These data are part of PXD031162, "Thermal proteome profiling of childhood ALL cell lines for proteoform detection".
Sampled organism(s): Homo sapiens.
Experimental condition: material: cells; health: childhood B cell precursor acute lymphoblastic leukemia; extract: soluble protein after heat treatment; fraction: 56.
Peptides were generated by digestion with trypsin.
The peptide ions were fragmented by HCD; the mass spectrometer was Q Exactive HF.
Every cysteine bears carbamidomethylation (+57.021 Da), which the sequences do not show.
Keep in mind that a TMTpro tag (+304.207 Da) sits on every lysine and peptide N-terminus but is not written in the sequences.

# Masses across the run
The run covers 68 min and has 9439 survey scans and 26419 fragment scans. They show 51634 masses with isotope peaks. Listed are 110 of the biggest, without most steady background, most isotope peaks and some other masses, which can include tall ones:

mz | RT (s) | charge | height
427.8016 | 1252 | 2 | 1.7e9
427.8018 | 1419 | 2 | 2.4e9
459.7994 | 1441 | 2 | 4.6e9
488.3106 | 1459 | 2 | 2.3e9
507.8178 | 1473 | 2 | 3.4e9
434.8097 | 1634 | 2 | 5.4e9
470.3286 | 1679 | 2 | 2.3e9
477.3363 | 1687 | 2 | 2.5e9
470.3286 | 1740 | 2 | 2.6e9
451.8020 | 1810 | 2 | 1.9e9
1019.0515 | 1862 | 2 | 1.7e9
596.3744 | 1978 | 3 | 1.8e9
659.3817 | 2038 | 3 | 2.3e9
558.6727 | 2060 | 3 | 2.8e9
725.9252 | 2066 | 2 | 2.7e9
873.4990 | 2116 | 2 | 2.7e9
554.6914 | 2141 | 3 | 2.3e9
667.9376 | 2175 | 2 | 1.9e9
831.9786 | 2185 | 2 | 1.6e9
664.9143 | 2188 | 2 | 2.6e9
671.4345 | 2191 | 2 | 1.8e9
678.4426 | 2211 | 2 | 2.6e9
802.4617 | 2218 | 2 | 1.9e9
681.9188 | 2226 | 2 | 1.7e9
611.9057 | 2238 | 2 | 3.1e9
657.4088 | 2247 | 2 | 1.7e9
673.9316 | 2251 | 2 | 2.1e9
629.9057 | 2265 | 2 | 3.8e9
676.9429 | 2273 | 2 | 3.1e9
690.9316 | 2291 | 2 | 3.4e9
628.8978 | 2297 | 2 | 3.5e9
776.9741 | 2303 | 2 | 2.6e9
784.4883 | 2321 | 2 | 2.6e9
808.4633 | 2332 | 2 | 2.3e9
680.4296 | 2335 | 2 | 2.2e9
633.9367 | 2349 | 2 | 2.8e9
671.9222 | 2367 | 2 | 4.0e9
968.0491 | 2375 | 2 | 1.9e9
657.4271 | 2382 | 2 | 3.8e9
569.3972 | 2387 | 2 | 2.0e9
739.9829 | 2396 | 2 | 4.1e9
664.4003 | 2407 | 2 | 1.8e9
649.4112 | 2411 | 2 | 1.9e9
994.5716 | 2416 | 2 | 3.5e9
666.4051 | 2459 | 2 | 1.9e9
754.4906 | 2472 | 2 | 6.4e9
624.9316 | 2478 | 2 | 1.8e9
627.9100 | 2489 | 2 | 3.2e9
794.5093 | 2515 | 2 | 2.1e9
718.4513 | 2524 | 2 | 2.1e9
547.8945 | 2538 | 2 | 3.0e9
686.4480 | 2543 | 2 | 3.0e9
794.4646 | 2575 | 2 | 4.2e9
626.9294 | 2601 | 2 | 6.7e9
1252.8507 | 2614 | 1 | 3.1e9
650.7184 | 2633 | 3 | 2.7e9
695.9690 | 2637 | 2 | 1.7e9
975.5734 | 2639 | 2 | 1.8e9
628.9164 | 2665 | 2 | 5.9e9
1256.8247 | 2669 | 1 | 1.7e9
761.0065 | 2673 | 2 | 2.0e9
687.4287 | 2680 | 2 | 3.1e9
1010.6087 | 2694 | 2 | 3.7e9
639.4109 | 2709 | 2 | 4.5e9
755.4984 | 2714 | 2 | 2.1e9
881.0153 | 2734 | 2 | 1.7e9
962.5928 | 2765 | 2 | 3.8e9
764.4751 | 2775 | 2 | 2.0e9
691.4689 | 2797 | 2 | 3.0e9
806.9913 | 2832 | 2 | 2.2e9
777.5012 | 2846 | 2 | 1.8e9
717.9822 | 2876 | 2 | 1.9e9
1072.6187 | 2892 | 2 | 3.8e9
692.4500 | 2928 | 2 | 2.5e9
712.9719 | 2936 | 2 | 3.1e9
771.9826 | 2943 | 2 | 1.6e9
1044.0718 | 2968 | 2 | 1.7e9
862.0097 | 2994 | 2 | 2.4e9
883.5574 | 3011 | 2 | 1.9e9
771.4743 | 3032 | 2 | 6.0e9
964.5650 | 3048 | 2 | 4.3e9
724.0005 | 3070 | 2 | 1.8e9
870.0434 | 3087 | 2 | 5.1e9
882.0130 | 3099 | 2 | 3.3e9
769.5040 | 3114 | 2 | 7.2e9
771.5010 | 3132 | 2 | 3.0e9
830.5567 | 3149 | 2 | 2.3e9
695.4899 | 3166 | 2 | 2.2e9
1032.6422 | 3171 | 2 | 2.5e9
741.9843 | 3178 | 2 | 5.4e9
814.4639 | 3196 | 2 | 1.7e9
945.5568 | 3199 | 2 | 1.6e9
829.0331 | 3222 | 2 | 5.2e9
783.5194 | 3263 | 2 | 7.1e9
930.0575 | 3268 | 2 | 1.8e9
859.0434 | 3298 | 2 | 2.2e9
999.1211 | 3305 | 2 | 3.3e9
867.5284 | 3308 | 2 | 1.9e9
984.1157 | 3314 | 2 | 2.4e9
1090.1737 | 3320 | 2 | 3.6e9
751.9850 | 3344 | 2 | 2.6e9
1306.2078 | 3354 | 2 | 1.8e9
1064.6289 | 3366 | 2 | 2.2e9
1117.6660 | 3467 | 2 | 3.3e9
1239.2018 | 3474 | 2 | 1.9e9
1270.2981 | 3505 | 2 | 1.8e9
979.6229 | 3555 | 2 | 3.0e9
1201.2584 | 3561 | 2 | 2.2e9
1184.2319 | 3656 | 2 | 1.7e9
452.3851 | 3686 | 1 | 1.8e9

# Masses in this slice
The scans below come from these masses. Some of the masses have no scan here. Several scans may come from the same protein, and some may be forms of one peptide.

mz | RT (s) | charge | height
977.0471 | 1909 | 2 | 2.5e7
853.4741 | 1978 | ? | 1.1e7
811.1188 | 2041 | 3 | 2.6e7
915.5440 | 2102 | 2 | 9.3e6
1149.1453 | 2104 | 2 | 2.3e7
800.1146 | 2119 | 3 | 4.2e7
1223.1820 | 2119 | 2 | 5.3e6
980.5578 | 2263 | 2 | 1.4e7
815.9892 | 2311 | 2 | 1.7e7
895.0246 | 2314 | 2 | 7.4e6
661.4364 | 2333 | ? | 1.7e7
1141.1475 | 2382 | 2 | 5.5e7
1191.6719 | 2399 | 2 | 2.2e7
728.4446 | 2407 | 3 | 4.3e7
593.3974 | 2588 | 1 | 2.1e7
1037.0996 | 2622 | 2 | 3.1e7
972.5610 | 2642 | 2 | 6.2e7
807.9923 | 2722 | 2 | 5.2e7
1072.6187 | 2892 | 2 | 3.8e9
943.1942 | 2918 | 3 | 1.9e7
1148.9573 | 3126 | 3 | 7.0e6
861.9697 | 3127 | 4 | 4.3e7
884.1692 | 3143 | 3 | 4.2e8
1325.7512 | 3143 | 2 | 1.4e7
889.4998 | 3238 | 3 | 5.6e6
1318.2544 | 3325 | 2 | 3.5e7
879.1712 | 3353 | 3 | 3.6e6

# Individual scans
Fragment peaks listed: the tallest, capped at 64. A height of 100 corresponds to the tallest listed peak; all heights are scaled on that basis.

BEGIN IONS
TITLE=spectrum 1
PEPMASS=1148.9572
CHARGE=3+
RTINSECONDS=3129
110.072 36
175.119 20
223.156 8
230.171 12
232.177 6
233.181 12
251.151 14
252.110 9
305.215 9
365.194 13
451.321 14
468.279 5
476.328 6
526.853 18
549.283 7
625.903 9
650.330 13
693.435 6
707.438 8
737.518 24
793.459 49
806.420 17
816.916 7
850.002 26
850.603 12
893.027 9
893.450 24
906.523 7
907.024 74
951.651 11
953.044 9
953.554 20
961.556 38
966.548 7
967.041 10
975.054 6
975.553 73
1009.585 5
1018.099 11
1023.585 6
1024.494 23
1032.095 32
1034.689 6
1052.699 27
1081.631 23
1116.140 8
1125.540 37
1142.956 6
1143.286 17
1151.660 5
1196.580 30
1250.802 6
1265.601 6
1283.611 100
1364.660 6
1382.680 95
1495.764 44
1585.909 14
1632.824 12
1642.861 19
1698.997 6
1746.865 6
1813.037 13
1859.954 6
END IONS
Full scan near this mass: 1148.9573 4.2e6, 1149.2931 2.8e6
Candidate peptides:
1. KLTTPTYGDLNHLVSATMSGVTTCLR	99%
From: Tubulin beta chain (TUBB, P07437) (or a close relative)
Interpreted peaks:
  110.072 H immonium
  175.119 y1
  223.156 internal-HL-CO
  251.151 internal-HL
  252.110 internal-NH
  305.215 cleaved tag
  365.194 internal-LNH
  476.328 b3^2
  526.853 b4^2
  549.283 y4
  625.903 b6^2
  650.330 y5
  707.438 b7^2
  737.518 b1
  793.459 b9^2
  806.420 y7
  816.916 y15^2
  850.002 b10^2
  850.603 b2
  893.450 y8
  907.024 b11^2
  951.651 b3
  966.548 b12-H2O^2
  967.041 b12-NH3^2
  975.553 b12^2
  1023.585 b13-NH3^2
  1024.494 y9
  1032.095 b13^2
  1034.689 b4-H2O
  1052.699 b4
  1081.631 b14^2
  1116.140 b15-H2O^2
  1125.540 y10
  1142.956 precursor-H2O^3
  1143.286 precursor-NH3^3
  1151.660 b16-H2O^2
  1196.580 y11
  1250.802 b6
  1265.601 y12-H2O
  1283.611 y12
  1364.660 y13-H2O
  1382.680 y13
  1495.764 y14
  1585.909 b9
  1632.824 y15
  1698.997 b10
  1746.865 y16
  1813.037 b11
  1859.954 y17

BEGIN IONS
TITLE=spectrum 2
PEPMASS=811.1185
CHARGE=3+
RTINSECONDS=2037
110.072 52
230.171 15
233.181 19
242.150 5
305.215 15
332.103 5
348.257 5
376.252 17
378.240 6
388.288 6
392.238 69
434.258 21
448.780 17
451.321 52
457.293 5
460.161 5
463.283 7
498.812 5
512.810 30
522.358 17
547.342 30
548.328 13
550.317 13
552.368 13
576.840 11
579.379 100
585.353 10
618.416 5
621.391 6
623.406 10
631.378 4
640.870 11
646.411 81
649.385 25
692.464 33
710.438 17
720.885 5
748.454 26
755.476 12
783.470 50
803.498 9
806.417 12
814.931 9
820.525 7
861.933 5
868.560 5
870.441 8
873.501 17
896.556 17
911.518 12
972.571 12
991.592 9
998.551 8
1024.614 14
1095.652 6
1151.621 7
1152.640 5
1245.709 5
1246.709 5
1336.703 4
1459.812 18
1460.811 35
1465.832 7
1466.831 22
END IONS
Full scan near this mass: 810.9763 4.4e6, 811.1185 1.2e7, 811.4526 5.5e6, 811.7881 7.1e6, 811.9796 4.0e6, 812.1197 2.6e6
Candidate peptides:
1. EIVHIQAGQCGNQIGAK	50%
2. EIVHLQAGQCGNQIGAK	50%
From: Tubulin beta chain (TUBB, P07437) (or a close relative)
Interpreted peaks, taking the likeliest candidate:
  110.072 H immonium
  242.150 internal-IQ
  305.215 cleaved tag
  332.103 internal-CGN
  392.238 b4^2
  434.258 b1
  448.780 b5^2
  451.321 y1
  460.161 internal-QCGN
  512.810 b6^2
  522.358 y2
  547.342 b2
  548.328 b7^2
  576.840 b8^2
  579.379 y3
  618.416 a3
  640.870 b9^2
  646.411 b3
  692.464 y4
  720.885 b10^2
  755.476 a4
  783.470 b4
  803.498 y5-NH3
  806.417 b12^2
  820.525 y5
  861.933 b13-NH3^2
  868.560 a5
  870.441 b13^2
  896.556 b5
  991.592 y7
  1024.614 b6
  1095.652 b7
  1151.621 y8
  1336.703 y10

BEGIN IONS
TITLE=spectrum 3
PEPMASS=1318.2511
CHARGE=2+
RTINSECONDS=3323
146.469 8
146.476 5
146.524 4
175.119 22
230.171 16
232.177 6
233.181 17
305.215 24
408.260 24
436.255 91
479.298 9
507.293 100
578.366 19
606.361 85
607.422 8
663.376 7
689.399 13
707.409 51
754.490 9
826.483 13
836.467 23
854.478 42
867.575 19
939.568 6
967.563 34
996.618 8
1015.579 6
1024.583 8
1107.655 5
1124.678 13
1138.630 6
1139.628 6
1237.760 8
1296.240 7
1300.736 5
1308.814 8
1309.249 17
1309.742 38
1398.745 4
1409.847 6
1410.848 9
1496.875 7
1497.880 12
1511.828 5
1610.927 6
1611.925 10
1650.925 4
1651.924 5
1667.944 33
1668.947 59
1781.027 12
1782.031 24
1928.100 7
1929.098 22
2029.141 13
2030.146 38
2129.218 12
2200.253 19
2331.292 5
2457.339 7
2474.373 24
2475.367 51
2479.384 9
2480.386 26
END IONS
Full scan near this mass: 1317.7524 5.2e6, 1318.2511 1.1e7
Candidate peptides:
1. MAVTFIGNSTAIQELFKR at M+1	98%
From: Tubulin beta chain (TUBB, P07437)
Interpreted peaks:
  175.119 y1
  305.215 cleaved tag
  408.260 a1
  436.255 b1
  479.298 a2
  507.293 b2
  578.366 a3
  606.361 b3
  607.422 y2
  689.399 b4-H2O
  707.409 b4
  754.490 y3
  826.483 a5
  836.467 b5-H2O
  854.478 b5
  867.575 y4
  939.568 a6
  967.563 b6
  996.618 y5
  1024.583 b7
  1107.655 y6-NH3
  1124.678 y6
  1138.630 b8
  1139.628 b8 M+1
  1237.760 y7
  1309.249 precursor-NH3^2
  1309.742 precursor-NH3^2 M+1
  1409.847 y9
  1410.848 y9 M+1
  1496.875 y10
  1497.880 y10 M+1
  1610.927 y11
  1611.925 y11 M+1
  1650.925 y12-NH3
  1651.924 y12-NH3 M+1
  1667.944 y12
  1668.947 y12 M+1
  1781.027 y13
  1782.031 y13 M+1
  1928.100 y14
  1929.098 y14 M+1
  2029.141 y15
  2030.146 y15 M+1

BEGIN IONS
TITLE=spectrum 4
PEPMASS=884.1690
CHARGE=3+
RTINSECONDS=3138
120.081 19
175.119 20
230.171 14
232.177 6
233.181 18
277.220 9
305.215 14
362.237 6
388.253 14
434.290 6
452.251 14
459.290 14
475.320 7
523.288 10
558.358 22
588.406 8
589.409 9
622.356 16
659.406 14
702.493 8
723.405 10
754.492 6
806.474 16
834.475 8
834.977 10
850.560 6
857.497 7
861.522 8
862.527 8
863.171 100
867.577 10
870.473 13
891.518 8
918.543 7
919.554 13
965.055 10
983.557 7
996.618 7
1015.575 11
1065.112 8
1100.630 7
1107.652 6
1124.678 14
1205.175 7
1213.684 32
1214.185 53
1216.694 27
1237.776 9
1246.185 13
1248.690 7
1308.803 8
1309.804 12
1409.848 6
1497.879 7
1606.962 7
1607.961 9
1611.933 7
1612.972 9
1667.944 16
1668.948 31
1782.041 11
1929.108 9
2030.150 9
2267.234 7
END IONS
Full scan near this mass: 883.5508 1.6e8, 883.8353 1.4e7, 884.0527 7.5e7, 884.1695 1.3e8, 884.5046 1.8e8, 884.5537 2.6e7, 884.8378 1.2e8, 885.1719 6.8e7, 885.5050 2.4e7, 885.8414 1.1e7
Candidate peptides:
1. M(+15.99)AVTFIGNSTAIQELFKR	99%
From: Tubulin beta chain (TUBB, P07437)
Interpreted peaks:
  120.081 F immonium
  175.119 y1
  305.215 cleaved tag
  434.290 y4^2
  452.251 b1
  459.290 b2-CH4SO
  523.288 b2
  558.358 b3-CH4SO
  589.409 y2-H2O
  622.356 b3
  659.406 b4-CH4SO
  723.405 b4
  754.492 y3
  806.474 b5-CH4SO
  834.475 y12^2
  834.977 y12^2 M+1
  867.577 y4
  870.473 b5
  919.554 b6-CH4SO
  983.557 b6
  996.618 y5
  1107.652 y6-NH3
  1124.678 y6
  1308.803 y8
  1309.804 y8 M+1
  1409.848 y9
  1667.944 y12
  1668.948 y12 M+1

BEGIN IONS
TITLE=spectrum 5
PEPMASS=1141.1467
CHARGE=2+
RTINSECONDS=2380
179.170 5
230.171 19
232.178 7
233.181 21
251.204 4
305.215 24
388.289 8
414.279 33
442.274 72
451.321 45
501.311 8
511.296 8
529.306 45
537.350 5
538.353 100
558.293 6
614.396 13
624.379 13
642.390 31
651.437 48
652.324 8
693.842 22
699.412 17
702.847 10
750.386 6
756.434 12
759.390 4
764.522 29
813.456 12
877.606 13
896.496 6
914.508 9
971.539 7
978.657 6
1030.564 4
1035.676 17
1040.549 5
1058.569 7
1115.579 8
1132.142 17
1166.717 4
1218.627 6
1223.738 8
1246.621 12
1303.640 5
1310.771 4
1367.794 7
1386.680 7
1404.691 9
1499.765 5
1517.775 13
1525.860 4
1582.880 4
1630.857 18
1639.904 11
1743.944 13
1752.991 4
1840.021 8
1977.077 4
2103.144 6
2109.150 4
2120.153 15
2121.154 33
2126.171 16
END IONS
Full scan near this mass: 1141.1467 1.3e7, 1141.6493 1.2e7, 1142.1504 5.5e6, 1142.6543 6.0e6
Candidate peptides:
1. HSLGGGTGSGMGTLLISK	50%
2. HSLGGGTGSGMGTLLLSK	50%
From: Tubulin beta chain (TUBB, P07437) (or a close relative)
Interpreted peaks, taking the likeliest candidate:
  305.215 cleaved tag
  414.279 a1
  442.274 b1
  451.321 y1
  501.311 a2
  511.296 b2-H2O
  529.306 b2
  538.353 y2
  558.293 b10^2
  614.396 a3
  624.379 b3-H2O
  642.390 b3
  651.437 y3
  652.324 b12^2
  693.842 b13-H2O^2
  699.412 b4
  702.847 b13^2
  750.386 b14-H2O^2
  756.434 b5
  759.390 b14^2
  764.522 y4
  813.456 b6
  877.606 y5
  896.496 b7-H2O
  914.508 b7
  978.657 y6
  1035.676 y7
  1040.549 b9-H2O
  1115.579 b10
  1132.142 precursor-H2O^2
  1166.717 y8
  1218.627 a11
  1223.738 y9
  1246.621 b11
  1303.640 b12
  1310.771 y10
  1367.794 y11
  1386.680 b13-H2O
  1404.691 b13
  1499.765 b14-H2O
  1517.775 b14
  1525.860 y13
  1582.880 y14
  1630.857 b15
  1639.904 y15
  1743.944 b16
  1752.991 y16
  1840.021 y17

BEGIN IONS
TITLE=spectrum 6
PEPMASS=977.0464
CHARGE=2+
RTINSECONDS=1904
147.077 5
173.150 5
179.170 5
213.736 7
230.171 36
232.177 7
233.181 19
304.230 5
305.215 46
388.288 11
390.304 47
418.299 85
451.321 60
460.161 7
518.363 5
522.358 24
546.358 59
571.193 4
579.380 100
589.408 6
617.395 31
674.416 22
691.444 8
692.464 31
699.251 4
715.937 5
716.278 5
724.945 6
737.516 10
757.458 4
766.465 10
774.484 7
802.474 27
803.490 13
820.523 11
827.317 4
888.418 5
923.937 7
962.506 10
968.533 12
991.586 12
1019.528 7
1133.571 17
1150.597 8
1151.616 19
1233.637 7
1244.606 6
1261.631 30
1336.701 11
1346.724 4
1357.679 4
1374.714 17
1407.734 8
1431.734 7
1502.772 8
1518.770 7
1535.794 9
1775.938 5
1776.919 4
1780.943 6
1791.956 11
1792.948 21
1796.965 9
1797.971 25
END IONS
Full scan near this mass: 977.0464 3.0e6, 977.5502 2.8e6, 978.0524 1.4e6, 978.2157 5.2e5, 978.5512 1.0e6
Candidate peptides:
1. IQAGQCGNQIGAK	50%
2. LQAGQCGNQIGAK	50%
From: Tubulin beta chain (TUBB, P07437) (or a close relative)
Interpreted peaks, taking the likeliest candidate:
  305.215 cleaved tag
  390.304 a1
  418.299 b1
  451.321 y1
  460.161 internal-QCGN
  518.363 a2
  522.358 y2
  546.358 b2
  579.380 y3
  617.395 b3
  674.416 b4
  692.464 y4
  774.484 a5
  802.474 b5
  803.490 y5-NH3
  820.523 y5
  962.506 b6
  968.533 precursor-NH3^2
  991.586 y7
  1019.528 b7
  1133.571 b8
  1151.616 y8
  1233.637 a9
  1244.606 b9-NH3
  1261.631 b9
  1336.701 y10
  1346.724 a10
  1357.679 b10-NH3
  1374.714 b10
  1407.734 y11
  1431.734 b11
  1502.772 b12
  1518.770 y12-NH3
  1535.794 y12

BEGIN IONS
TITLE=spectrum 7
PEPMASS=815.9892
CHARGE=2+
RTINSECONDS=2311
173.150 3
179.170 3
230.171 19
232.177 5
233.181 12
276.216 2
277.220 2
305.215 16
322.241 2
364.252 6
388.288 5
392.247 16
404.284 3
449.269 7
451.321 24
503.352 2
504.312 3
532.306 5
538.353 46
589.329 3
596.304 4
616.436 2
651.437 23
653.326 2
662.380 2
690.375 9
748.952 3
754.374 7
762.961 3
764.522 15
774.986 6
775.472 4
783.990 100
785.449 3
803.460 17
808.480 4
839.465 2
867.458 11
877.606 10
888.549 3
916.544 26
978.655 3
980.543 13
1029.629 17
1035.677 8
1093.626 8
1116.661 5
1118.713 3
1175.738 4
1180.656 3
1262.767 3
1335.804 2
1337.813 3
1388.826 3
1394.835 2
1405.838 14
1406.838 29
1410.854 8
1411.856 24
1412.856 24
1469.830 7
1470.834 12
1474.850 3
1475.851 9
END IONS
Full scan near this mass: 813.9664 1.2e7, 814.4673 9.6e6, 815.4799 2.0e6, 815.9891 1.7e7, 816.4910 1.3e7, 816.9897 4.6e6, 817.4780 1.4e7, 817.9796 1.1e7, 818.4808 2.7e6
Candidate peptides:
1. SGM(+15.99)GTLLISK	50%
2. SGM(+15.99)GTLLLSK	50%
From: Tubulin beta chain (TUBB, P07437) (or a close relative)
Interpreted peaks, taking the likeliest candidate:
  305.215 cleaved tag
  364.252 a1
  392.247 b1
  449.269 b2
  451.321 y1
  532.306 b3-CH4SO
  538.353 y2
  589.329 b4-CH4SO
  596.304 b3
  651.437 y3
  653.326 b4
  690.375 b5-CH4SO
  754.374 b5
  764.522 y4
  783.990 precursor-CH4SO^2
  803.460 b6-CH4SO
  839.465 a6
  867.458 b6
  877.606 y5
  916.544 b7-CH4SO
  978.655 y6
  980.543 b7
  1029.629 b8-CH4SO
  1035.677 y7
  1093.626 b8
  1116.661 b9-CH4SO
  1118.713 y8-CH4SO
  1175.738 y9-CH4SO
  1180.656 b9

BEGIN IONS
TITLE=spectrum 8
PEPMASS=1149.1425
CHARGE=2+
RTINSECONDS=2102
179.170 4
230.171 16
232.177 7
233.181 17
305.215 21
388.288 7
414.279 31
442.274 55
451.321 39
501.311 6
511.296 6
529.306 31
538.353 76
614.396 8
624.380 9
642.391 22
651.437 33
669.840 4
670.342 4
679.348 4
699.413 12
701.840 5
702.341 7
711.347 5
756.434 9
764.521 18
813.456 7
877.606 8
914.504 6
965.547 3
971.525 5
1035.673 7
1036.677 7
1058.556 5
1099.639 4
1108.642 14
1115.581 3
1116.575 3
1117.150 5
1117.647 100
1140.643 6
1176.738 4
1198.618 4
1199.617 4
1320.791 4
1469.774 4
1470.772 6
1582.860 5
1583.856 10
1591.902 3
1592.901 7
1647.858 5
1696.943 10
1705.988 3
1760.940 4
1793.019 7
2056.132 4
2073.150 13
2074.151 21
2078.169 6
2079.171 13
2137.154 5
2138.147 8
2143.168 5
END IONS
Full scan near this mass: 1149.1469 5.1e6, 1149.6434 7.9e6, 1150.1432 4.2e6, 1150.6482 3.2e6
Candidate peptides:
1. HSLGGGTGSGM(+15.99)GTLLISK	50%
2. HSLGGGTGSGM(+15.99)GTLLLSK	50%
From: Tubulin beta chain (TUBB, P07437) (or a close relative)
Interpreted peaks, taking the likeliest candidate:
  305.215 cleaved tag
  414.279 a1
  442.274 b1
  451.321 y1
  501.311 a2
  511.296 b2-H2O
  529.306 b2
  538.353 y2
  614.396 a3
  624.380 b3-H2O
  642.391 b3
  651.437 y3
  699.413 b4
  701.840 b13-H2O^2
  702.341 b13-H2O^2 M+1
  756.434 b5
  764.521 y4
  813.456 b6
  877.606 y5
  914.504 b7
  971.525 b8
  1035.673 y7
  1036.677 y7 M+1
  1058.556 b9
  1115.581 b10
  1117.150 precursor-CH4SO^2
  1198.618 b11-CH4SO
  1199.617 b11-CH4SO M+1
  1469.774 b14-CH4SO
  1470.772 b14-CH4SO M+1
  1582.860 b15-CH4SO
  1591.902 y15-CH4SO

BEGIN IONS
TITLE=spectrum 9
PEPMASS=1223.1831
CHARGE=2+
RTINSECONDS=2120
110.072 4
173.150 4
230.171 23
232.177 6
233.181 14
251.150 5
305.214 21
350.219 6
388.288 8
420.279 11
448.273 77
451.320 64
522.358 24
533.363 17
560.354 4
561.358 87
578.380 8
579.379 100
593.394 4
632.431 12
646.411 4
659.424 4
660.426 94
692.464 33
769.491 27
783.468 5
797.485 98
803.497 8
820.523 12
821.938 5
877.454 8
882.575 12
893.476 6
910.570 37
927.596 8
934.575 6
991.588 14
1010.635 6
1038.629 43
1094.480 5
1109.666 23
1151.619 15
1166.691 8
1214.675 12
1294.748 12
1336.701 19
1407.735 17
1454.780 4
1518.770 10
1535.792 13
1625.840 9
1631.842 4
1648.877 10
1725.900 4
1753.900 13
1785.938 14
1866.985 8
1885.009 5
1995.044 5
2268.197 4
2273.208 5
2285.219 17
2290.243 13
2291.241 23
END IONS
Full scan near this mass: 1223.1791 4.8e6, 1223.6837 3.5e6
Candidate peptides:
1. E(+14.02)IVHIQAGQCGNQIGAK	45%
2. E(+14.02)IVHLQAGQCGNQIGAK	45%
From: Tubulin beta chain (TUBB, P07437) (or a close relative)
Interpreted peaks, taking the likeliest candidate:
  110.072 H immonium
  251.150 internal-HI
  305.214 cleaved tag
  350.219 internal-IVH
  420.279 a1
  448.273 b1
  451.320 y1
  522.358 y2
  533.363 a2
  561.358 b2
  579.379 y3
  632.431 a3
  660.426 b3
  692.464 y4
  769.491 a4
  797.485 b4
  803.497 y5-NH3
  820.523 y5
  877.454 b13^2
  882.575 a5
  893.476 y14^2
  910.570 b5
  991.588 y7
  1010.635 a6
  1038.629 b6
  1109.666 b7
  1151.619 y8
  1166.691 b8
  1214.675 precursor-NH3^2
  1294.748 b9
  1336.701 y10
  1407.735 y11
  1454.780 b10
  1518.770 y12-NH3
  1535.792 y12
  1625.840 b12
  1631.842 y13-NH3
  1648.877 y13
  1725.900 a13
  1753.900 b13
  1785.938 y14
  1866.985 b14
  1885.009 y15
  1995.044 b16

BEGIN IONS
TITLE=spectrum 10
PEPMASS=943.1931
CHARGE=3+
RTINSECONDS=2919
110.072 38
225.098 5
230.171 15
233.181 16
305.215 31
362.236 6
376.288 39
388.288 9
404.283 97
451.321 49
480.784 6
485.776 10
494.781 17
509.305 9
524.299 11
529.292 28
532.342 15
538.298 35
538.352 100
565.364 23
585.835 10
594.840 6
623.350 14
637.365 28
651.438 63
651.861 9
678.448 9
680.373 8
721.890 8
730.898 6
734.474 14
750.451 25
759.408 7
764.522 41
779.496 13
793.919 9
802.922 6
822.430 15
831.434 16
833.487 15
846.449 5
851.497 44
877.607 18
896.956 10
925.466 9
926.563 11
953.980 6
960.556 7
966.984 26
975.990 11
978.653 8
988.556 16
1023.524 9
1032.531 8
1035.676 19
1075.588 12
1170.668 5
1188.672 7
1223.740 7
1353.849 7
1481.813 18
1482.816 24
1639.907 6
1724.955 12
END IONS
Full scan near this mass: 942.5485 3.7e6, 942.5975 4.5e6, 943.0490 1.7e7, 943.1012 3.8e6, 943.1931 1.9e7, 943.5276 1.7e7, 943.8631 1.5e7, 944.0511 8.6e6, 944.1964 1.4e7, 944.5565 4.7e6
Candidate peptides:
1. GFQLTHSLGGGTGSGMGTLLISK	50%
2. GFQLTHSLGGGTGSGMGTLLLSK	50%
From: Tubulin beta chain (TUBB, P07437) (or a close relative)
Interpreted peaks, taking the likeliest candidate:
  110.072 H immonium
  225.098 internal-HS
  305.215 cleaved tag
  362.236 b1
  451.321 y1
  485.776 b6-H2O^2
  494.781 b6^2
  509.305 b2
  529.292 b7-H2O^2
  538.298 b7^2
  538.352 y2
  585.835 b8-H2O^2
  594.840 b8^2
  623.350 b9^2
  637.365 b3
  651.438 y3
  651.861 b10^2
  680.373 b11^2
  721.890 b12-H2O^2
  730.898 b12^2
  750.451 b4
  759.408 b13^2
  764.522 y4
  793.919 b14-H2O^2
  802.922 b14^2
  822.430 b15-H2O^2
  831.434 b15^2
  833.487 b5-H2O
  851.497 b5
  877.607 y5
  896.956 b16^2
  925.466 b17^2
  960.556 a6
  966.984 b18-H2O^2
  975.990 b18^2
  978.653 y6
  988.556 b6
  1023.524 b19-H2O^2
  1032.531 b19^2
  1035.676 y7
  1075.588 b7
  1170.668 b8-H2O
  1188.672 b8
  1223.740 y9
  1639.907 y15

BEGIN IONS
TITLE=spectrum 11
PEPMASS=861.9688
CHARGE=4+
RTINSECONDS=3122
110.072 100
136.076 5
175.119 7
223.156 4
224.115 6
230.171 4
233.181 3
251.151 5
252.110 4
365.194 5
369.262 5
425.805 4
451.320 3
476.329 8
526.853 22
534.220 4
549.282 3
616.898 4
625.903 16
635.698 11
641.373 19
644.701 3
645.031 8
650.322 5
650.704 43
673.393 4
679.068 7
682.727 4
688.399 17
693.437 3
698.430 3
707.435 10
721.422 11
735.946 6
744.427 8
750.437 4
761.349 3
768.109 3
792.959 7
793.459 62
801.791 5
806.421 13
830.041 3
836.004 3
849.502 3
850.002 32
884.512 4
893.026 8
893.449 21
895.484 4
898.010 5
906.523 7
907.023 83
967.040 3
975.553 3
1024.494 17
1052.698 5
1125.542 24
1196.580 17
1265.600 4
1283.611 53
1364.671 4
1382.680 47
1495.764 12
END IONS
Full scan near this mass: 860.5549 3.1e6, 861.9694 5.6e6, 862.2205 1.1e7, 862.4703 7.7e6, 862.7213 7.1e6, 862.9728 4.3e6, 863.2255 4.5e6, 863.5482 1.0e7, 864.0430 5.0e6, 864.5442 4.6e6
Same neutral mass as scan 1, at another charge and at about the same time. Shared peaks include that scan's y7, y8, y9, y10, y11, y12, y13 and y14.
Candidate peptides:
1. KLTTPTYGDLNHLVSATMSGVTTCLR	99%
From: Tubulin beta chain (TUBB, P07437) (or a close relative)
Interpreted peaks:
  110.072 H immonium
  136.076 Y immonium
  175.119 y1
  223.156 internal-HL-CO
  224.115 internal-NH-CO
  251.151 internal-HL
  252.110 internal-NH
  365.194 internal-LNH
  369.262 b1^2
  425.805 b2^2
  476.329 b3^2
  526.853 b4^2
  534.220 internal-PTYGD
  549.282 y4
  616.898 b6-H2O^2
  625.903 b6^2
  650.704 b12^3
  688.399 b13^3
  698.430 b7-H2O^2
  707.435 b7^2
  721.422 b14^3
  735.946 b8^2
  750.437 b15^3
  793.459 b9^2
  806.421 y7
  850.002 b10^2
  893.449 y8
  898.010 b11-H2O^2
  907.023 b11^2
  967.040 b12-NH3^2
  975.553 b12^2
  1024.494 y9
  1052.698 b4
  1125.542 y10
  1196.580 y11
  1265.600 y12-H2O
  1283.611 y12
  1364.671 y13-H2O
  1382.680 y13
  1495.764 y14

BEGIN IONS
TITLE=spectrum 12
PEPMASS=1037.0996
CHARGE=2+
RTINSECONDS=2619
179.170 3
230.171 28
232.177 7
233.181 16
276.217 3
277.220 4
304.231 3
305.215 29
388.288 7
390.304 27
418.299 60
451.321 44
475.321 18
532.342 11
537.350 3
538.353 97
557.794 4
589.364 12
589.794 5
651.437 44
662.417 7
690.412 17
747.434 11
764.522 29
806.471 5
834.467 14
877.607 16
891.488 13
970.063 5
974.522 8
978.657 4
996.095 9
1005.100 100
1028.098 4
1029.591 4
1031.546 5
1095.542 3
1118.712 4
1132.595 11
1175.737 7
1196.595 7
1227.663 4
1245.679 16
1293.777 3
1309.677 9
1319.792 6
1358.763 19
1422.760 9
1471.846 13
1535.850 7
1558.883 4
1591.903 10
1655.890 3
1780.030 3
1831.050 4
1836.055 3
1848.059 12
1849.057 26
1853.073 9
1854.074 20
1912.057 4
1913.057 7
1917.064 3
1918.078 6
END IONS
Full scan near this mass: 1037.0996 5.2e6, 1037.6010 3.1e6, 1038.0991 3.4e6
Candidate peptides:
1. LGGGTGSGM(+15.99)GTLLISK	50%
2. LGGGTGSGM(+15.99)GTLLLSK	50%
From: Tubulin beta chain (TUBB, P07437) (or a close relative)
Interpreted peaks, taking the likeliest candidate:
  305.215 cleaved tag
  390.304 a1
  418.299 b1
  451.321 y1
  475.321 b2
  532.342 b3
  538.353 y2
  589.364 b4
  651.437 y3
  662.417 a5
  690.412 b5
  747.434 b6
  764.522 y4
  806.471 a7
  834.467 b7
  877.607 y5
  891.488 b8
  974.522 b9-CH4SO
  978.657 y6
  1005.100 precursor-CH4SO^2
  1028.098 precursor-H2O^2
  1031.546 b10-CH4SO
  1095.542 b10
  1118.712 y8-CH4SO
  1132.595 b11-CH4SO
  1175.737 y9-CH4SO
  1196.595 b11
  1245.679 b12-CH4SO
  1309.677 b12
  1319.792 y11-CH4SO
  1358.763 b13-CH4SO
  1422.760 b13
  1471.846 b14-CH4SO
  1535.850 b14
  1558.883 b15-CH4SO
  1591.903 y15-CH4SO
  1655.890 y15

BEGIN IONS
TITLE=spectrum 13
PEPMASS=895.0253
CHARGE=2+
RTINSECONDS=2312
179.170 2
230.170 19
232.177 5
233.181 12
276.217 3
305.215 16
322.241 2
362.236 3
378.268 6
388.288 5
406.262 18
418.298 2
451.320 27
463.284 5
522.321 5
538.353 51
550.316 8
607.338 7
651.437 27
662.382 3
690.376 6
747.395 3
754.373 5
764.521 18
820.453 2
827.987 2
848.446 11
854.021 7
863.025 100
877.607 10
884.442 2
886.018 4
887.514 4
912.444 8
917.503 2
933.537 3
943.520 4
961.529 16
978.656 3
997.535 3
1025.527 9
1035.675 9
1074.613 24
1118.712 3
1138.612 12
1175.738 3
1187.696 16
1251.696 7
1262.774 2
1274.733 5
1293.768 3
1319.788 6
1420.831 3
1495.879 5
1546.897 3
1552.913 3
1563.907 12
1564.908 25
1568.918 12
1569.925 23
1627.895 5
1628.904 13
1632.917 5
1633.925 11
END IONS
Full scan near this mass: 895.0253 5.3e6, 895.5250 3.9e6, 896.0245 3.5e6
Candidate peptides:
1. TGSGM(+15.99)GTLLISK	50%
2. TGSGM(+15.99)GTLLLSK	50%
From: Tubulin beta chain (TUBB, P07437) (or a close relative)
Interpreted peaks, taking the likeliest candidate:
  305.215 cleaved tag
  378.268 a1
  406.262 b1
  451.320 y1
  463.284 b2
  522.321 a3
  538.353 y2
  550.316 b3
  607.338 b4
  651.437 y3
  690.376 b5-CH4SO
  747.395 b6-CH4SO
  754.373 b5
  764.521 y4
  848.446 b7-CH4SO
  863.025 precursor-CH4SO^2
  877.607 y5
  884.442 a7
  886.018 precursor-H2O^2
  912.444 b7
  961.529 b8-CH4SO
  978.656 y6
  997.535 a8
  1025.527 b8
  1035.675 y7
  1074.613 b9-CH4SO
  1118.712 y8-CH4SO
  1138.612 b9
  1175.738 y9-CH4SO
  1187.696 b10-CH4SO
  1251.696 b10
  1262.774 y10-CH4SO
  1274.733 b11-CH4SO
  1319.788 y11-CH4SO

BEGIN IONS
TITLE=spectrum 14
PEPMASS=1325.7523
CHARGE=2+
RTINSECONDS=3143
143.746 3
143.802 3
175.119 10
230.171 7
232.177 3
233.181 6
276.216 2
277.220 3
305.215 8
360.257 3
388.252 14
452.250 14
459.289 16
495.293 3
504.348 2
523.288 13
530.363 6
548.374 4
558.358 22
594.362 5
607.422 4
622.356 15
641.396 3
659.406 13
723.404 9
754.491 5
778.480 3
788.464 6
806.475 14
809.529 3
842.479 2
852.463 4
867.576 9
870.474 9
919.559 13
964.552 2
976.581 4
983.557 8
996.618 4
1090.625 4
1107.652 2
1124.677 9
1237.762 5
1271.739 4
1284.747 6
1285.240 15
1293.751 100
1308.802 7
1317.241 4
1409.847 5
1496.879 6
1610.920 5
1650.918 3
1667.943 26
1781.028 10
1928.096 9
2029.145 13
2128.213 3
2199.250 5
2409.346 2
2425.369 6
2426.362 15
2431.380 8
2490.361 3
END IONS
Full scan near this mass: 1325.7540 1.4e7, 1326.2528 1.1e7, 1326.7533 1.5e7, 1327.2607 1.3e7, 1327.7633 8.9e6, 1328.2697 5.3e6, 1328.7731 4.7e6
Same neutral mass as scan 4, at another charge and at about the same time. Recurring here: scan 4's y1, y3, y4, y5, y6, y8, y9 and y12.
Candidate peptides:
1. M(+15.99)AVTFIGNSTAIQELFKR	99%
From: Tubulin beta chain (TUBB, P07437)
Interpreted peaks:
  175.119 y1
  305.215 cleaved tag
  452.250 b1
  459.289 b2-CH4SO
  495.293 a2
  523.288 b2
  558.358 b3-CH4SO
  594.362 a3
  607.422 y2
  622.356 b3
  659.406 b4-CH4SO
  723.404 b4
  754.491 y3
  806.475 b5-CH4SO
  842.479 a5
  852.463 b5-H2O
  867.576 y4
  870.474 b5
  919.559 b6-CH4SO
  964.552 y14^2
  976.581 b7-CH4SO
  983.557 b6
  996.618 y5
  1090.625 b8-CH4SO
  1107.652 y6-NH3
  1124.677 y6
  1237.762 y7
  1293.751 precursor-CH4SO^2
  1308.802 y8
  1317.241 precursor-NH3^2
  1409.847 y9
  1496.879 y10
  1610.920 y11
  1650.918 y12-NH3
  1667.943 y12
  1781.028 y13
  1928.096 y14
  2029.145 y15
  2128.213 y16
  2199.250 y17

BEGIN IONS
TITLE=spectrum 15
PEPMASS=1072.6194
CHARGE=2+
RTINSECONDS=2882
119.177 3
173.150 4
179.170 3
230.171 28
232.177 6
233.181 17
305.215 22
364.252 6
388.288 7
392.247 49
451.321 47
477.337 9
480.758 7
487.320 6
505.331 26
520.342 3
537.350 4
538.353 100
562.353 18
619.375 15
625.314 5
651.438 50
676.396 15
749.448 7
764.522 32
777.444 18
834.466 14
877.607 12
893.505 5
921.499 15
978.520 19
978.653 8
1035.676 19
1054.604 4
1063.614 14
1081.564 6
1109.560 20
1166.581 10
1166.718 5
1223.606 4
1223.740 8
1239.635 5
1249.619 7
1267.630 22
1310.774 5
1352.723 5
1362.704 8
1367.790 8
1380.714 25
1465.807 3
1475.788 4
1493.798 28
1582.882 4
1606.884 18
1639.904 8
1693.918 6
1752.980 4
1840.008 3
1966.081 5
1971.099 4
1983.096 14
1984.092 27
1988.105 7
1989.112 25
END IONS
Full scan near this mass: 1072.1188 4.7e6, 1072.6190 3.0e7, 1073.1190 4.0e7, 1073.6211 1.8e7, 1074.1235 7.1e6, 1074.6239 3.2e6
Candidate peptides:
1. SLGGGTGSGMGTLLISK	50%
2. SLGGGTGSGMGTLLLSK	50%
From: Tubulin beta chain (TUBB, P07437) (or a close relative)
Interpreted peaks, taking the likeliest candidate:
  305.215 cleaved tag
  364.252 a1
  392.247 b1
  451.321 y1
  477.337 a2
  487.320 b2-H2O
  505.331 b2
  520.342 y2-H2O
  538.353 y2
  562.353 b3
  619.375 b4
  651.438 y3
  676.396 b5
  749.448 a6
  764.522 y4
  777.444 b6
  834.466 b7
  877.607 y5
  893.505 a8
  921.499 b8
  978.520 b9
  978.653 y6
  1035.676 y7
  1063.614 precursor-H2O^2
  1081.564 a10
  1109.560 b10
  1166.581 b11
  1166.718 y8
  1223.740 y9
  1239.635 a12
  1249.619 b12-H2O
  1267.630 b12
  1310.774 y10
  1352.723 a13
  1362.704 b13-H2O
  1367.790 y11
  1380.714 b13
  1465.807 a14
  1475.788 b14-H2O
  1493.798 b14
  1582.882 y14
  1606.884 b15
  1639.904 y15
  1693.918 b16
  1752.980 y16

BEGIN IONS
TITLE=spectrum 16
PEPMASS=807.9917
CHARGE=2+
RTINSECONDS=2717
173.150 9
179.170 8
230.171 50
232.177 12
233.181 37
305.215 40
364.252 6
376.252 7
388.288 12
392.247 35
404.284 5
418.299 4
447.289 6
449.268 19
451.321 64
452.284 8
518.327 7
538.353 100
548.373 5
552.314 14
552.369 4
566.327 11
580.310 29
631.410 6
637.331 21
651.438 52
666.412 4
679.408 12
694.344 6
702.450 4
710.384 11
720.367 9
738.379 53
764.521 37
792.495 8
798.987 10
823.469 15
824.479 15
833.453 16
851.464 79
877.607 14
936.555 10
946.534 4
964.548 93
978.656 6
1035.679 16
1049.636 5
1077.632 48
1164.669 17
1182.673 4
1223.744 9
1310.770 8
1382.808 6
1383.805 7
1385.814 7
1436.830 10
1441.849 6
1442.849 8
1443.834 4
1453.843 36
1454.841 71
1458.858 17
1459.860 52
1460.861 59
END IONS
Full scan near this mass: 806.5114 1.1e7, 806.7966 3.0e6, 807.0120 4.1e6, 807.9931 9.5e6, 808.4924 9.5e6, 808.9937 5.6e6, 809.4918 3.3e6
Candidate peptides:
1. SGMGTLLISK	50%
2. SGMGTLLLSK	50%
From: Tubulin beta chain (TUBB, P07437) (or a close relative)
Interpreted peaks, taking the likeliest candidate:
  305.215 cleaved tag
  364.252 a1
  392.247 b1
  449.268 b2
  451.321 y1
  538.353 y2
  552.314 a3
  580.310 b3
  637.331 b4
  651.438 y3
  710.384 a5
  720.367 b5-H2O
  738.379 b5
  764.521 y4
  798.987 precursor-H2O^2
  823.469 a6
  824.479 a6 M+1
  833.453 b6-H2O
  851.464 b6
  877.607 y5
  936.555 a7
  946.534 b7-H2O
  964.548 b7
  978.656 y6
  1035.679 y7
  1049.636 a8
  1077.632 b8
  1164.669 b9
  1223.744 y9

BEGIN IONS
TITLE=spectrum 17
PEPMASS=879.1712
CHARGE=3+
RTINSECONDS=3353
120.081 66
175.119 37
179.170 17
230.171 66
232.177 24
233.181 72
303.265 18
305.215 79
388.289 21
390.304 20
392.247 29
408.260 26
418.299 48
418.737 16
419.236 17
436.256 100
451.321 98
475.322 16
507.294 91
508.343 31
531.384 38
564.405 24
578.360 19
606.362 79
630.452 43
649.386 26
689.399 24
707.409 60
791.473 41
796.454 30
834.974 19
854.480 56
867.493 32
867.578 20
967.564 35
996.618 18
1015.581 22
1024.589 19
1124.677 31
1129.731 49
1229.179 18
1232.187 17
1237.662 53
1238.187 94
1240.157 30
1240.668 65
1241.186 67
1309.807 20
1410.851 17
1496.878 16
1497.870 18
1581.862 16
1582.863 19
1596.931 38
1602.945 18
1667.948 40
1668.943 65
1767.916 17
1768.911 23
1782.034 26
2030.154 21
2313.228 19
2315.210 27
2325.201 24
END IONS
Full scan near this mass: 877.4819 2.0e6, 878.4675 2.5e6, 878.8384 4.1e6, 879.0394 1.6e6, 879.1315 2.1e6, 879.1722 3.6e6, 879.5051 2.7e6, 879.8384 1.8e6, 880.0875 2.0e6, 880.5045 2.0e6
Candidate peptides:
1. MAVTFIGNSTAIQELFKR at M+1	80%
2. another sequence or form	20%
From: Tubulin beta chain (TUBB, P07437), if the peptide is right
Interpreted peaks:
  120.081 F immonium
  175.119 y1
  305.215 cleaved tag
  408.260 a1
  436.256 b1
  507.294 b2
  606.362 b3
  689.399 b4-H2O
  707.409 b4
  854.480 b5
  867.578 y4
  967.564 b6
  996.618 y5
  1024.589 b7
  1124.677 y6
  1496.878 y10
  1497.870 y10 M+1
  1667.948 y12
  1668.943 y12 M+1
  1767.916 b14
  1768.911 b14 M+1

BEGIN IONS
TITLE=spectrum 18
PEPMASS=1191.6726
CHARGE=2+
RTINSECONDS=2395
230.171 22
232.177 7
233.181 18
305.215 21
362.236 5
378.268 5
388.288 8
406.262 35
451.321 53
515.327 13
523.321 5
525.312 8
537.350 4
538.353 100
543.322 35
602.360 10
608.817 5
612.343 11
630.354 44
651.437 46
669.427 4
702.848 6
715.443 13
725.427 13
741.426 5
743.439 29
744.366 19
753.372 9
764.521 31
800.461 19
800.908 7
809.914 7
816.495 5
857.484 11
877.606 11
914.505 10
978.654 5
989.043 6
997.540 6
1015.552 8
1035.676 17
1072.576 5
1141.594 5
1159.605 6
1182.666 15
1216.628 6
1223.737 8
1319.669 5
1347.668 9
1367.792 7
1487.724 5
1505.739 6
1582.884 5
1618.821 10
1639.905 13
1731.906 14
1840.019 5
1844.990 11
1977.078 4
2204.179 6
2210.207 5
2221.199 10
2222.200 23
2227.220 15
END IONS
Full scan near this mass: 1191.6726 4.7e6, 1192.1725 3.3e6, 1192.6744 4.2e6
Candidate peptides:
1. THSLGGGTGSGMGTLLISK	50%
2. THSLGGGTGSGMGTLLLSK	50%
From: Tubulin beta chain (TUBB, P07437) (or a close relative)
Interpreted peaks, taking the likeliest candidate:
  305.215 cleaved tag
  378.268 a1
  406.262 b1
  451.321 y1
  515.327 a2
  525.312 b2-H2O
  538.353 y2
  543.322 b2
  602.360 a3
  608.817 b11^2
  612.343 b3-H2O
  630.354 b3
  651.437 y3
  702.848 b13^2
  715.443 a4
  725.427 b4-H2O
  743.439 b4
  744.366 b14-H2O^2
  753.372 b14^2
  764.521 y4
  800.461 b5
  800.908 b15-H2O^2
  809.914 b15^2
  857.484 b6
  877.606 y5
  914.505 b7
  978.654 y6
  989.043 y18^2
  997.540 b8-H2O
  1015.552 b8
  1035.676 y7
  1072.576 b9
  1141.594 b10-H2O
  1159.605 b10
  1182.666 precursor-H2O^2
  1216.628 b11
  1223.737 y9
  1319.669 a12
  1347.668 b12
  1367.792 y11
  1487.724 b14-H2O
  1505.739 b14
  1582.884 y14
  1618.821 b15
  1639.905 y15
  1731.906 b16
  1840.019 y17
  1844.990 b17
  1977.078 y18

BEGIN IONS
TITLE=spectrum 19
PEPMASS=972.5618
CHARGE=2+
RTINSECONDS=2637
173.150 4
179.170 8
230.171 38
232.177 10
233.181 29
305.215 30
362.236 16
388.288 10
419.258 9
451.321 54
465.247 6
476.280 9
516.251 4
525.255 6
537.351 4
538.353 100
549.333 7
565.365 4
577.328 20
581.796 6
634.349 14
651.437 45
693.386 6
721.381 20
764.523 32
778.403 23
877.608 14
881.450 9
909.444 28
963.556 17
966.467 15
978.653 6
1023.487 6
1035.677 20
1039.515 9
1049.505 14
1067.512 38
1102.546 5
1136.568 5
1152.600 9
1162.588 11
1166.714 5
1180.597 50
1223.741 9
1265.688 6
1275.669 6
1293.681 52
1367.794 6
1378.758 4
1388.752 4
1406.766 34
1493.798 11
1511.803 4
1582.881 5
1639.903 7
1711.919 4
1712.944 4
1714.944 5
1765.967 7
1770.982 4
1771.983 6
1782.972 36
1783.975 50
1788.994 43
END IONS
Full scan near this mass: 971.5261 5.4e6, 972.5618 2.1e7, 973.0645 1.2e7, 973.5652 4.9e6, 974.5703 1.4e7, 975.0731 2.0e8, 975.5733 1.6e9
Candidate peptides:
1. GGGTGSGMGTLLISK	50%
2. GGGTGSGMGTLLLSK	50%
From: Tubulin beta chain (TUBB, P07437) (or a close relative)
Interpreted peaks, taking the likeliest candidate:
  305.215 cleaved tag
  362.236 b1
  419.258 b2
  451.321 y1
  476.280 b3
  538.353 y2
  549.333 a4
  577.328 b4
  634.349 b5
  651.437 y3
  693.386 a6
  721.381 b6
  764.523 y4
  778.403 b7
  877.608 y5
  881.450 a8
  909.444 b8
  963.556 precursor-H2O^2
  966.467 b9
  978.653 y6
  1035.677 y7
  1039.515 a10
  1049.505 b10-H2O
  1067.512 b10
  1152.600 a11
  1162.588 b11-H2O
  1166.714 y8
  1180.597 b11
  1223.741 y9
  1265.688 a12
  1275.669 b12-H2O
  1293.681 b12
  1367.794 y11
  1388.752 b13-H2O
  1406.766 b13
  1493.798 b14
  1582.881 y14

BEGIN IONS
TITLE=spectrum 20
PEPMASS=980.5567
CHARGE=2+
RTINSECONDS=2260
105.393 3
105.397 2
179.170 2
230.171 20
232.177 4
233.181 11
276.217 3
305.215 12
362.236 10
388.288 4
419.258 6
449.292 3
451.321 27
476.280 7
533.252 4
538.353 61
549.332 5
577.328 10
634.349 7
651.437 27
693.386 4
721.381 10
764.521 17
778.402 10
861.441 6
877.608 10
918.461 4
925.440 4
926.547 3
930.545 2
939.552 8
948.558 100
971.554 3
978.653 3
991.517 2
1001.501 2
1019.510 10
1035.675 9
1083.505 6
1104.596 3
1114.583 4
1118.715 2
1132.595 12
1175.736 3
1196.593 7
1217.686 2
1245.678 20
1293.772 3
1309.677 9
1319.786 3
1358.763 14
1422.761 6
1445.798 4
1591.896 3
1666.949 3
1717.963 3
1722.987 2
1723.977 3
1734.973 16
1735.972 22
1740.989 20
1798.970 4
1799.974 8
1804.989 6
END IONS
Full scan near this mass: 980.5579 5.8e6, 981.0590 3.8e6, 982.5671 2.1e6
Candidate peptides:
1. GGGTGSGM(+15.99)GTLLISK	50%
2. GGGTGSGM(+15.99)GTLLLSK	50%
From: Tubulin beta chain (TUBB, P07437) (or a close relative)
Interpreted peaks, taking the likeliest candidate:
  305.215 cleaved tag
  362.236 b1
  419.258 b2
  451.321 y1
  476.280 b3
  538.353 y2
  549.332 a4
  577.328 b4
  634.349 b5
  651.437 y3
  693.386 a6
  721.381 b6
  764.521 y4
  778.402 b7
  861.441 b8-CH4SO
  877.608 y5
  918.461 b9-CH4SO
  925.440 b8
  948.558 precursor-CH4SO^2
  971.554 precursor-H2O^2
  978.653 y6
  1019.510 b10-CH4SO
  1035.675 y7
  1083.505 b10
  1118.715 y8-CH4SO
  1132.595 b11-CH4SO
  1175.736 y9-CH4SO
  1196.593 b11
  1245.678 b12-CH4SO
  1309.677 b12
  1319.786 y11-CH4SO
  1358.763 b13-CH4SO
  1422.761 b13
  1445.798 b14-CH4SO

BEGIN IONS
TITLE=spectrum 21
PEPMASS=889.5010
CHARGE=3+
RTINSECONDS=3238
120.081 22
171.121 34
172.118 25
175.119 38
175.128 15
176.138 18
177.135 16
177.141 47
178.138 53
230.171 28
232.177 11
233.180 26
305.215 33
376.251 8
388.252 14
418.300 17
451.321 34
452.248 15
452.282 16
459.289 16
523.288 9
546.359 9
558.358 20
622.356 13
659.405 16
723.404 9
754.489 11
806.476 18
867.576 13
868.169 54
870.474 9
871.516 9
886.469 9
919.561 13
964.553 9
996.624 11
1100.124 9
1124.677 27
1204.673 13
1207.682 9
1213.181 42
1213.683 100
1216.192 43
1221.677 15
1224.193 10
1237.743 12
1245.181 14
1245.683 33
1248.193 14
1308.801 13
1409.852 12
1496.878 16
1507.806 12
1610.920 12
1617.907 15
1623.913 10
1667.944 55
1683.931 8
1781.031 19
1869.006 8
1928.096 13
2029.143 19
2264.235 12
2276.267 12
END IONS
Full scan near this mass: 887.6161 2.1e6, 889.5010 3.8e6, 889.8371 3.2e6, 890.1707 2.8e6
Compared with scan 14, the neutral mass is about 15.99 Da heavier. Recurring here: scan 14's y9, y10, y11, y12, y13, y14, y14^2 and y15. Shifted by that mass: scan 14's b5 to 886.469.
Candidate peptides:
1. M(+31.99)AVTFIGNSTAIQELFKR	90%
From: Tubulin beta chain (TUBB, P07437)
Interpreted peaks:
  120.081 F immonium
  175.119 y1
  305.215 cleaved tag
  754.489 y3
  867.576 y4
  886.469 b5
  964.553 y14^2
  996.624 y5
  1100.124 y17^2
  1124.677 y6
  1308.801 y8
  1409.852 y9
  1496.878 y10
  1610.920 y11
  1667.944 y12
  1781.031 y13
  1928.096 y14
  2029.143 y15

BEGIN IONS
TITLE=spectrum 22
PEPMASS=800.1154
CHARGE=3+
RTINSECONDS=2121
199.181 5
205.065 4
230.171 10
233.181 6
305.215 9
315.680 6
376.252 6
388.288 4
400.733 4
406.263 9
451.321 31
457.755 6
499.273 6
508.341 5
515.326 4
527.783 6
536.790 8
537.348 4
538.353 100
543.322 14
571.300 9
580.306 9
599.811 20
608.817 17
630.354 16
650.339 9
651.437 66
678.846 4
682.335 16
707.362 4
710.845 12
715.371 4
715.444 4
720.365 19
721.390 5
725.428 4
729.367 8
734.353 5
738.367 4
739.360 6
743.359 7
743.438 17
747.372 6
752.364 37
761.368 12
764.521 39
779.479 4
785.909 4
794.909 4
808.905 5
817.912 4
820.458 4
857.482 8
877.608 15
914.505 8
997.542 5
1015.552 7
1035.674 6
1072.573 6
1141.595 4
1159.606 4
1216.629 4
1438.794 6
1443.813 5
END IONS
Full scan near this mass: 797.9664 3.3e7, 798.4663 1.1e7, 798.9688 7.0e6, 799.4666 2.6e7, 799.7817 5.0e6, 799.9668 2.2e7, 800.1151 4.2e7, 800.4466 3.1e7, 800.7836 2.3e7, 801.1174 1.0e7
Candidate peptides:
1. THSLGGGTGSGM(+15.99)GTLLISK	50%
2. THSLGGGTGSGM(+15.99)GTLLLSK	50%
From: Tubulin beta chain (TUBB, P07437) (or a close relative)
Interpreted peaks, taking the likeliest candidate:
  205.065 internal-GM(+15.99)
  305.215 cleaved tag
  315.680 b3^2
  400.733 b5^2
  406.263 b1
  451.321 y1
  457.755 b7^2
  499.273 b8-H2O^2
  515.326 a2
  527.783 b9-H2O^2
  536.790 b9^2
  538.353 y2
  543.322 b2
  571.300 b10-H2O^2
  580.306 b10^2
  599.811 b11-H2O^2
  608.817 b11^2
  630.354 b3
  651.437 y3
  682.335 b12^2
  710.845 b13^2
  715.444 a4
  725.428 b4-H2O
  743.438 b4
  752.364 b14-H2O^2
  761.368 b14^2
  764.521 y4
  808.905 b15-H2O^2
  817.912 b15^2
  857.482 b6
  877.608 y5
  914.505 b7
  997.542 b8-H2O
  1015.552 b8
  1035.674 y7
  1072.573 b9
  1141.595 b10-H2O
  1159.606 b10
  1216.629 b11

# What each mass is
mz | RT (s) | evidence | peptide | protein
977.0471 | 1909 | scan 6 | IQAGQCGNQIGAK (I or L uncertain) | TUBB (or a close relative)
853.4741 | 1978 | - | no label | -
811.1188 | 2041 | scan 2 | EIVHIQAGQCGNQIGAK (I or L uncertain) | TUBB (or a close relative)
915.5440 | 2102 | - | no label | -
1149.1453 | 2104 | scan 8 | HSLGGGTGSGM(+15.99)GTLLISK (I or L uncertain) | TUBB (or a close relative)
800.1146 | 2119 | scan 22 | THSLGGGTGSGM(+15.99)GTLLISK (I or L uncertain) | TUBB (or a close relative)
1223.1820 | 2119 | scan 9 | E(+14.02)IVHIQAGQCGNQIGAK (I or L uncertain) | TUBB (or a close relative)
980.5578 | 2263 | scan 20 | GGGTGSGM(+15.99)GTLLISK (I or L uncertain) | TUBB (or a close relative)
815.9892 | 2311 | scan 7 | SGM(+15.99)GTLLISK (I or L uncertain) | TUBB (or a close relative)
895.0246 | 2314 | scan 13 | TGSGM(+15.99)GTLLISK (I or L uncertain) | TUBB (or a close relative)
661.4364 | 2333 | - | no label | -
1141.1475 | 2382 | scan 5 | HSLGGGTGSGMGTLLISK (I or L uncertain) | TUBB (or a close relative)
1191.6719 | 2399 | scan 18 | THSLGGGTGSGMGTLLISK (I or L uncertain) | TUBB (or a close relative)
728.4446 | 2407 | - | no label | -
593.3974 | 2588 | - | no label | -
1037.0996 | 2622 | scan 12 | LGGGTGSGM(+15.99)GTLLISK (I or L uncertain) | TUBB (or a close relative)
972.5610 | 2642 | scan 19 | GGGTGSGMGTLLISK (I or L uncertain) | TUBB (or a close relative)
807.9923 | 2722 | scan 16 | SGMGTLLISK (I or L uncertain) | TUBB (or a close relative)
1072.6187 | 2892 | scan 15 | SLGGGTGSGMGTLLISK (I or L uncertain) | TUBB (or a close relative)
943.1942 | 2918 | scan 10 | GFQLTHSLGGGTGSGMGTLLISK (I or L uncertain) | TUBB (or a close relative)
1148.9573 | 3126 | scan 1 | KLTTPTYGDLNHLVSATMSGVTTCLR | TUBB (or a close relative)
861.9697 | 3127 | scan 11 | KLTTPTYGDLNHLVSATMSGVTTCLR | TUBB (or a close relative)
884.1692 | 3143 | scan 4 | M(+15.99)AVTFIGNSTAIQELFKR | TUBB
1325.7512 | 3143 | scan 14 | M(+15.99)AVTFIGNSTAIQELFKR | TUBB
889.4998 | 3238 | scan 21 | M(+31.99)AVTFIGNSTAIQELFKR | TUBB
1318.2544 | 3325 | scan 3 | MAVTFIGNSTAIQELFKR at M+1 | TUBB
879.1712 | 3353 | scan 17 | MAVTFIGNSTAIQELFKR at M+1 (uncertain) | TUBB, if the peptide is right

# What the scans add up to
- Scans 1, 2, 3, 4, 5, 6, 7, 8, 9, 10, 11, 12, 13, 14, 15, 16, 18, 19, 20, 21 and 22: 12 peptides of Tubulin beta chain (TUBB, P07437). These scans cover residues 3-19, 132-154, 216-241 and 363-380 of its 444 residues. 11 of the peptides could also come from a close relative. Scan 17 may belong here too.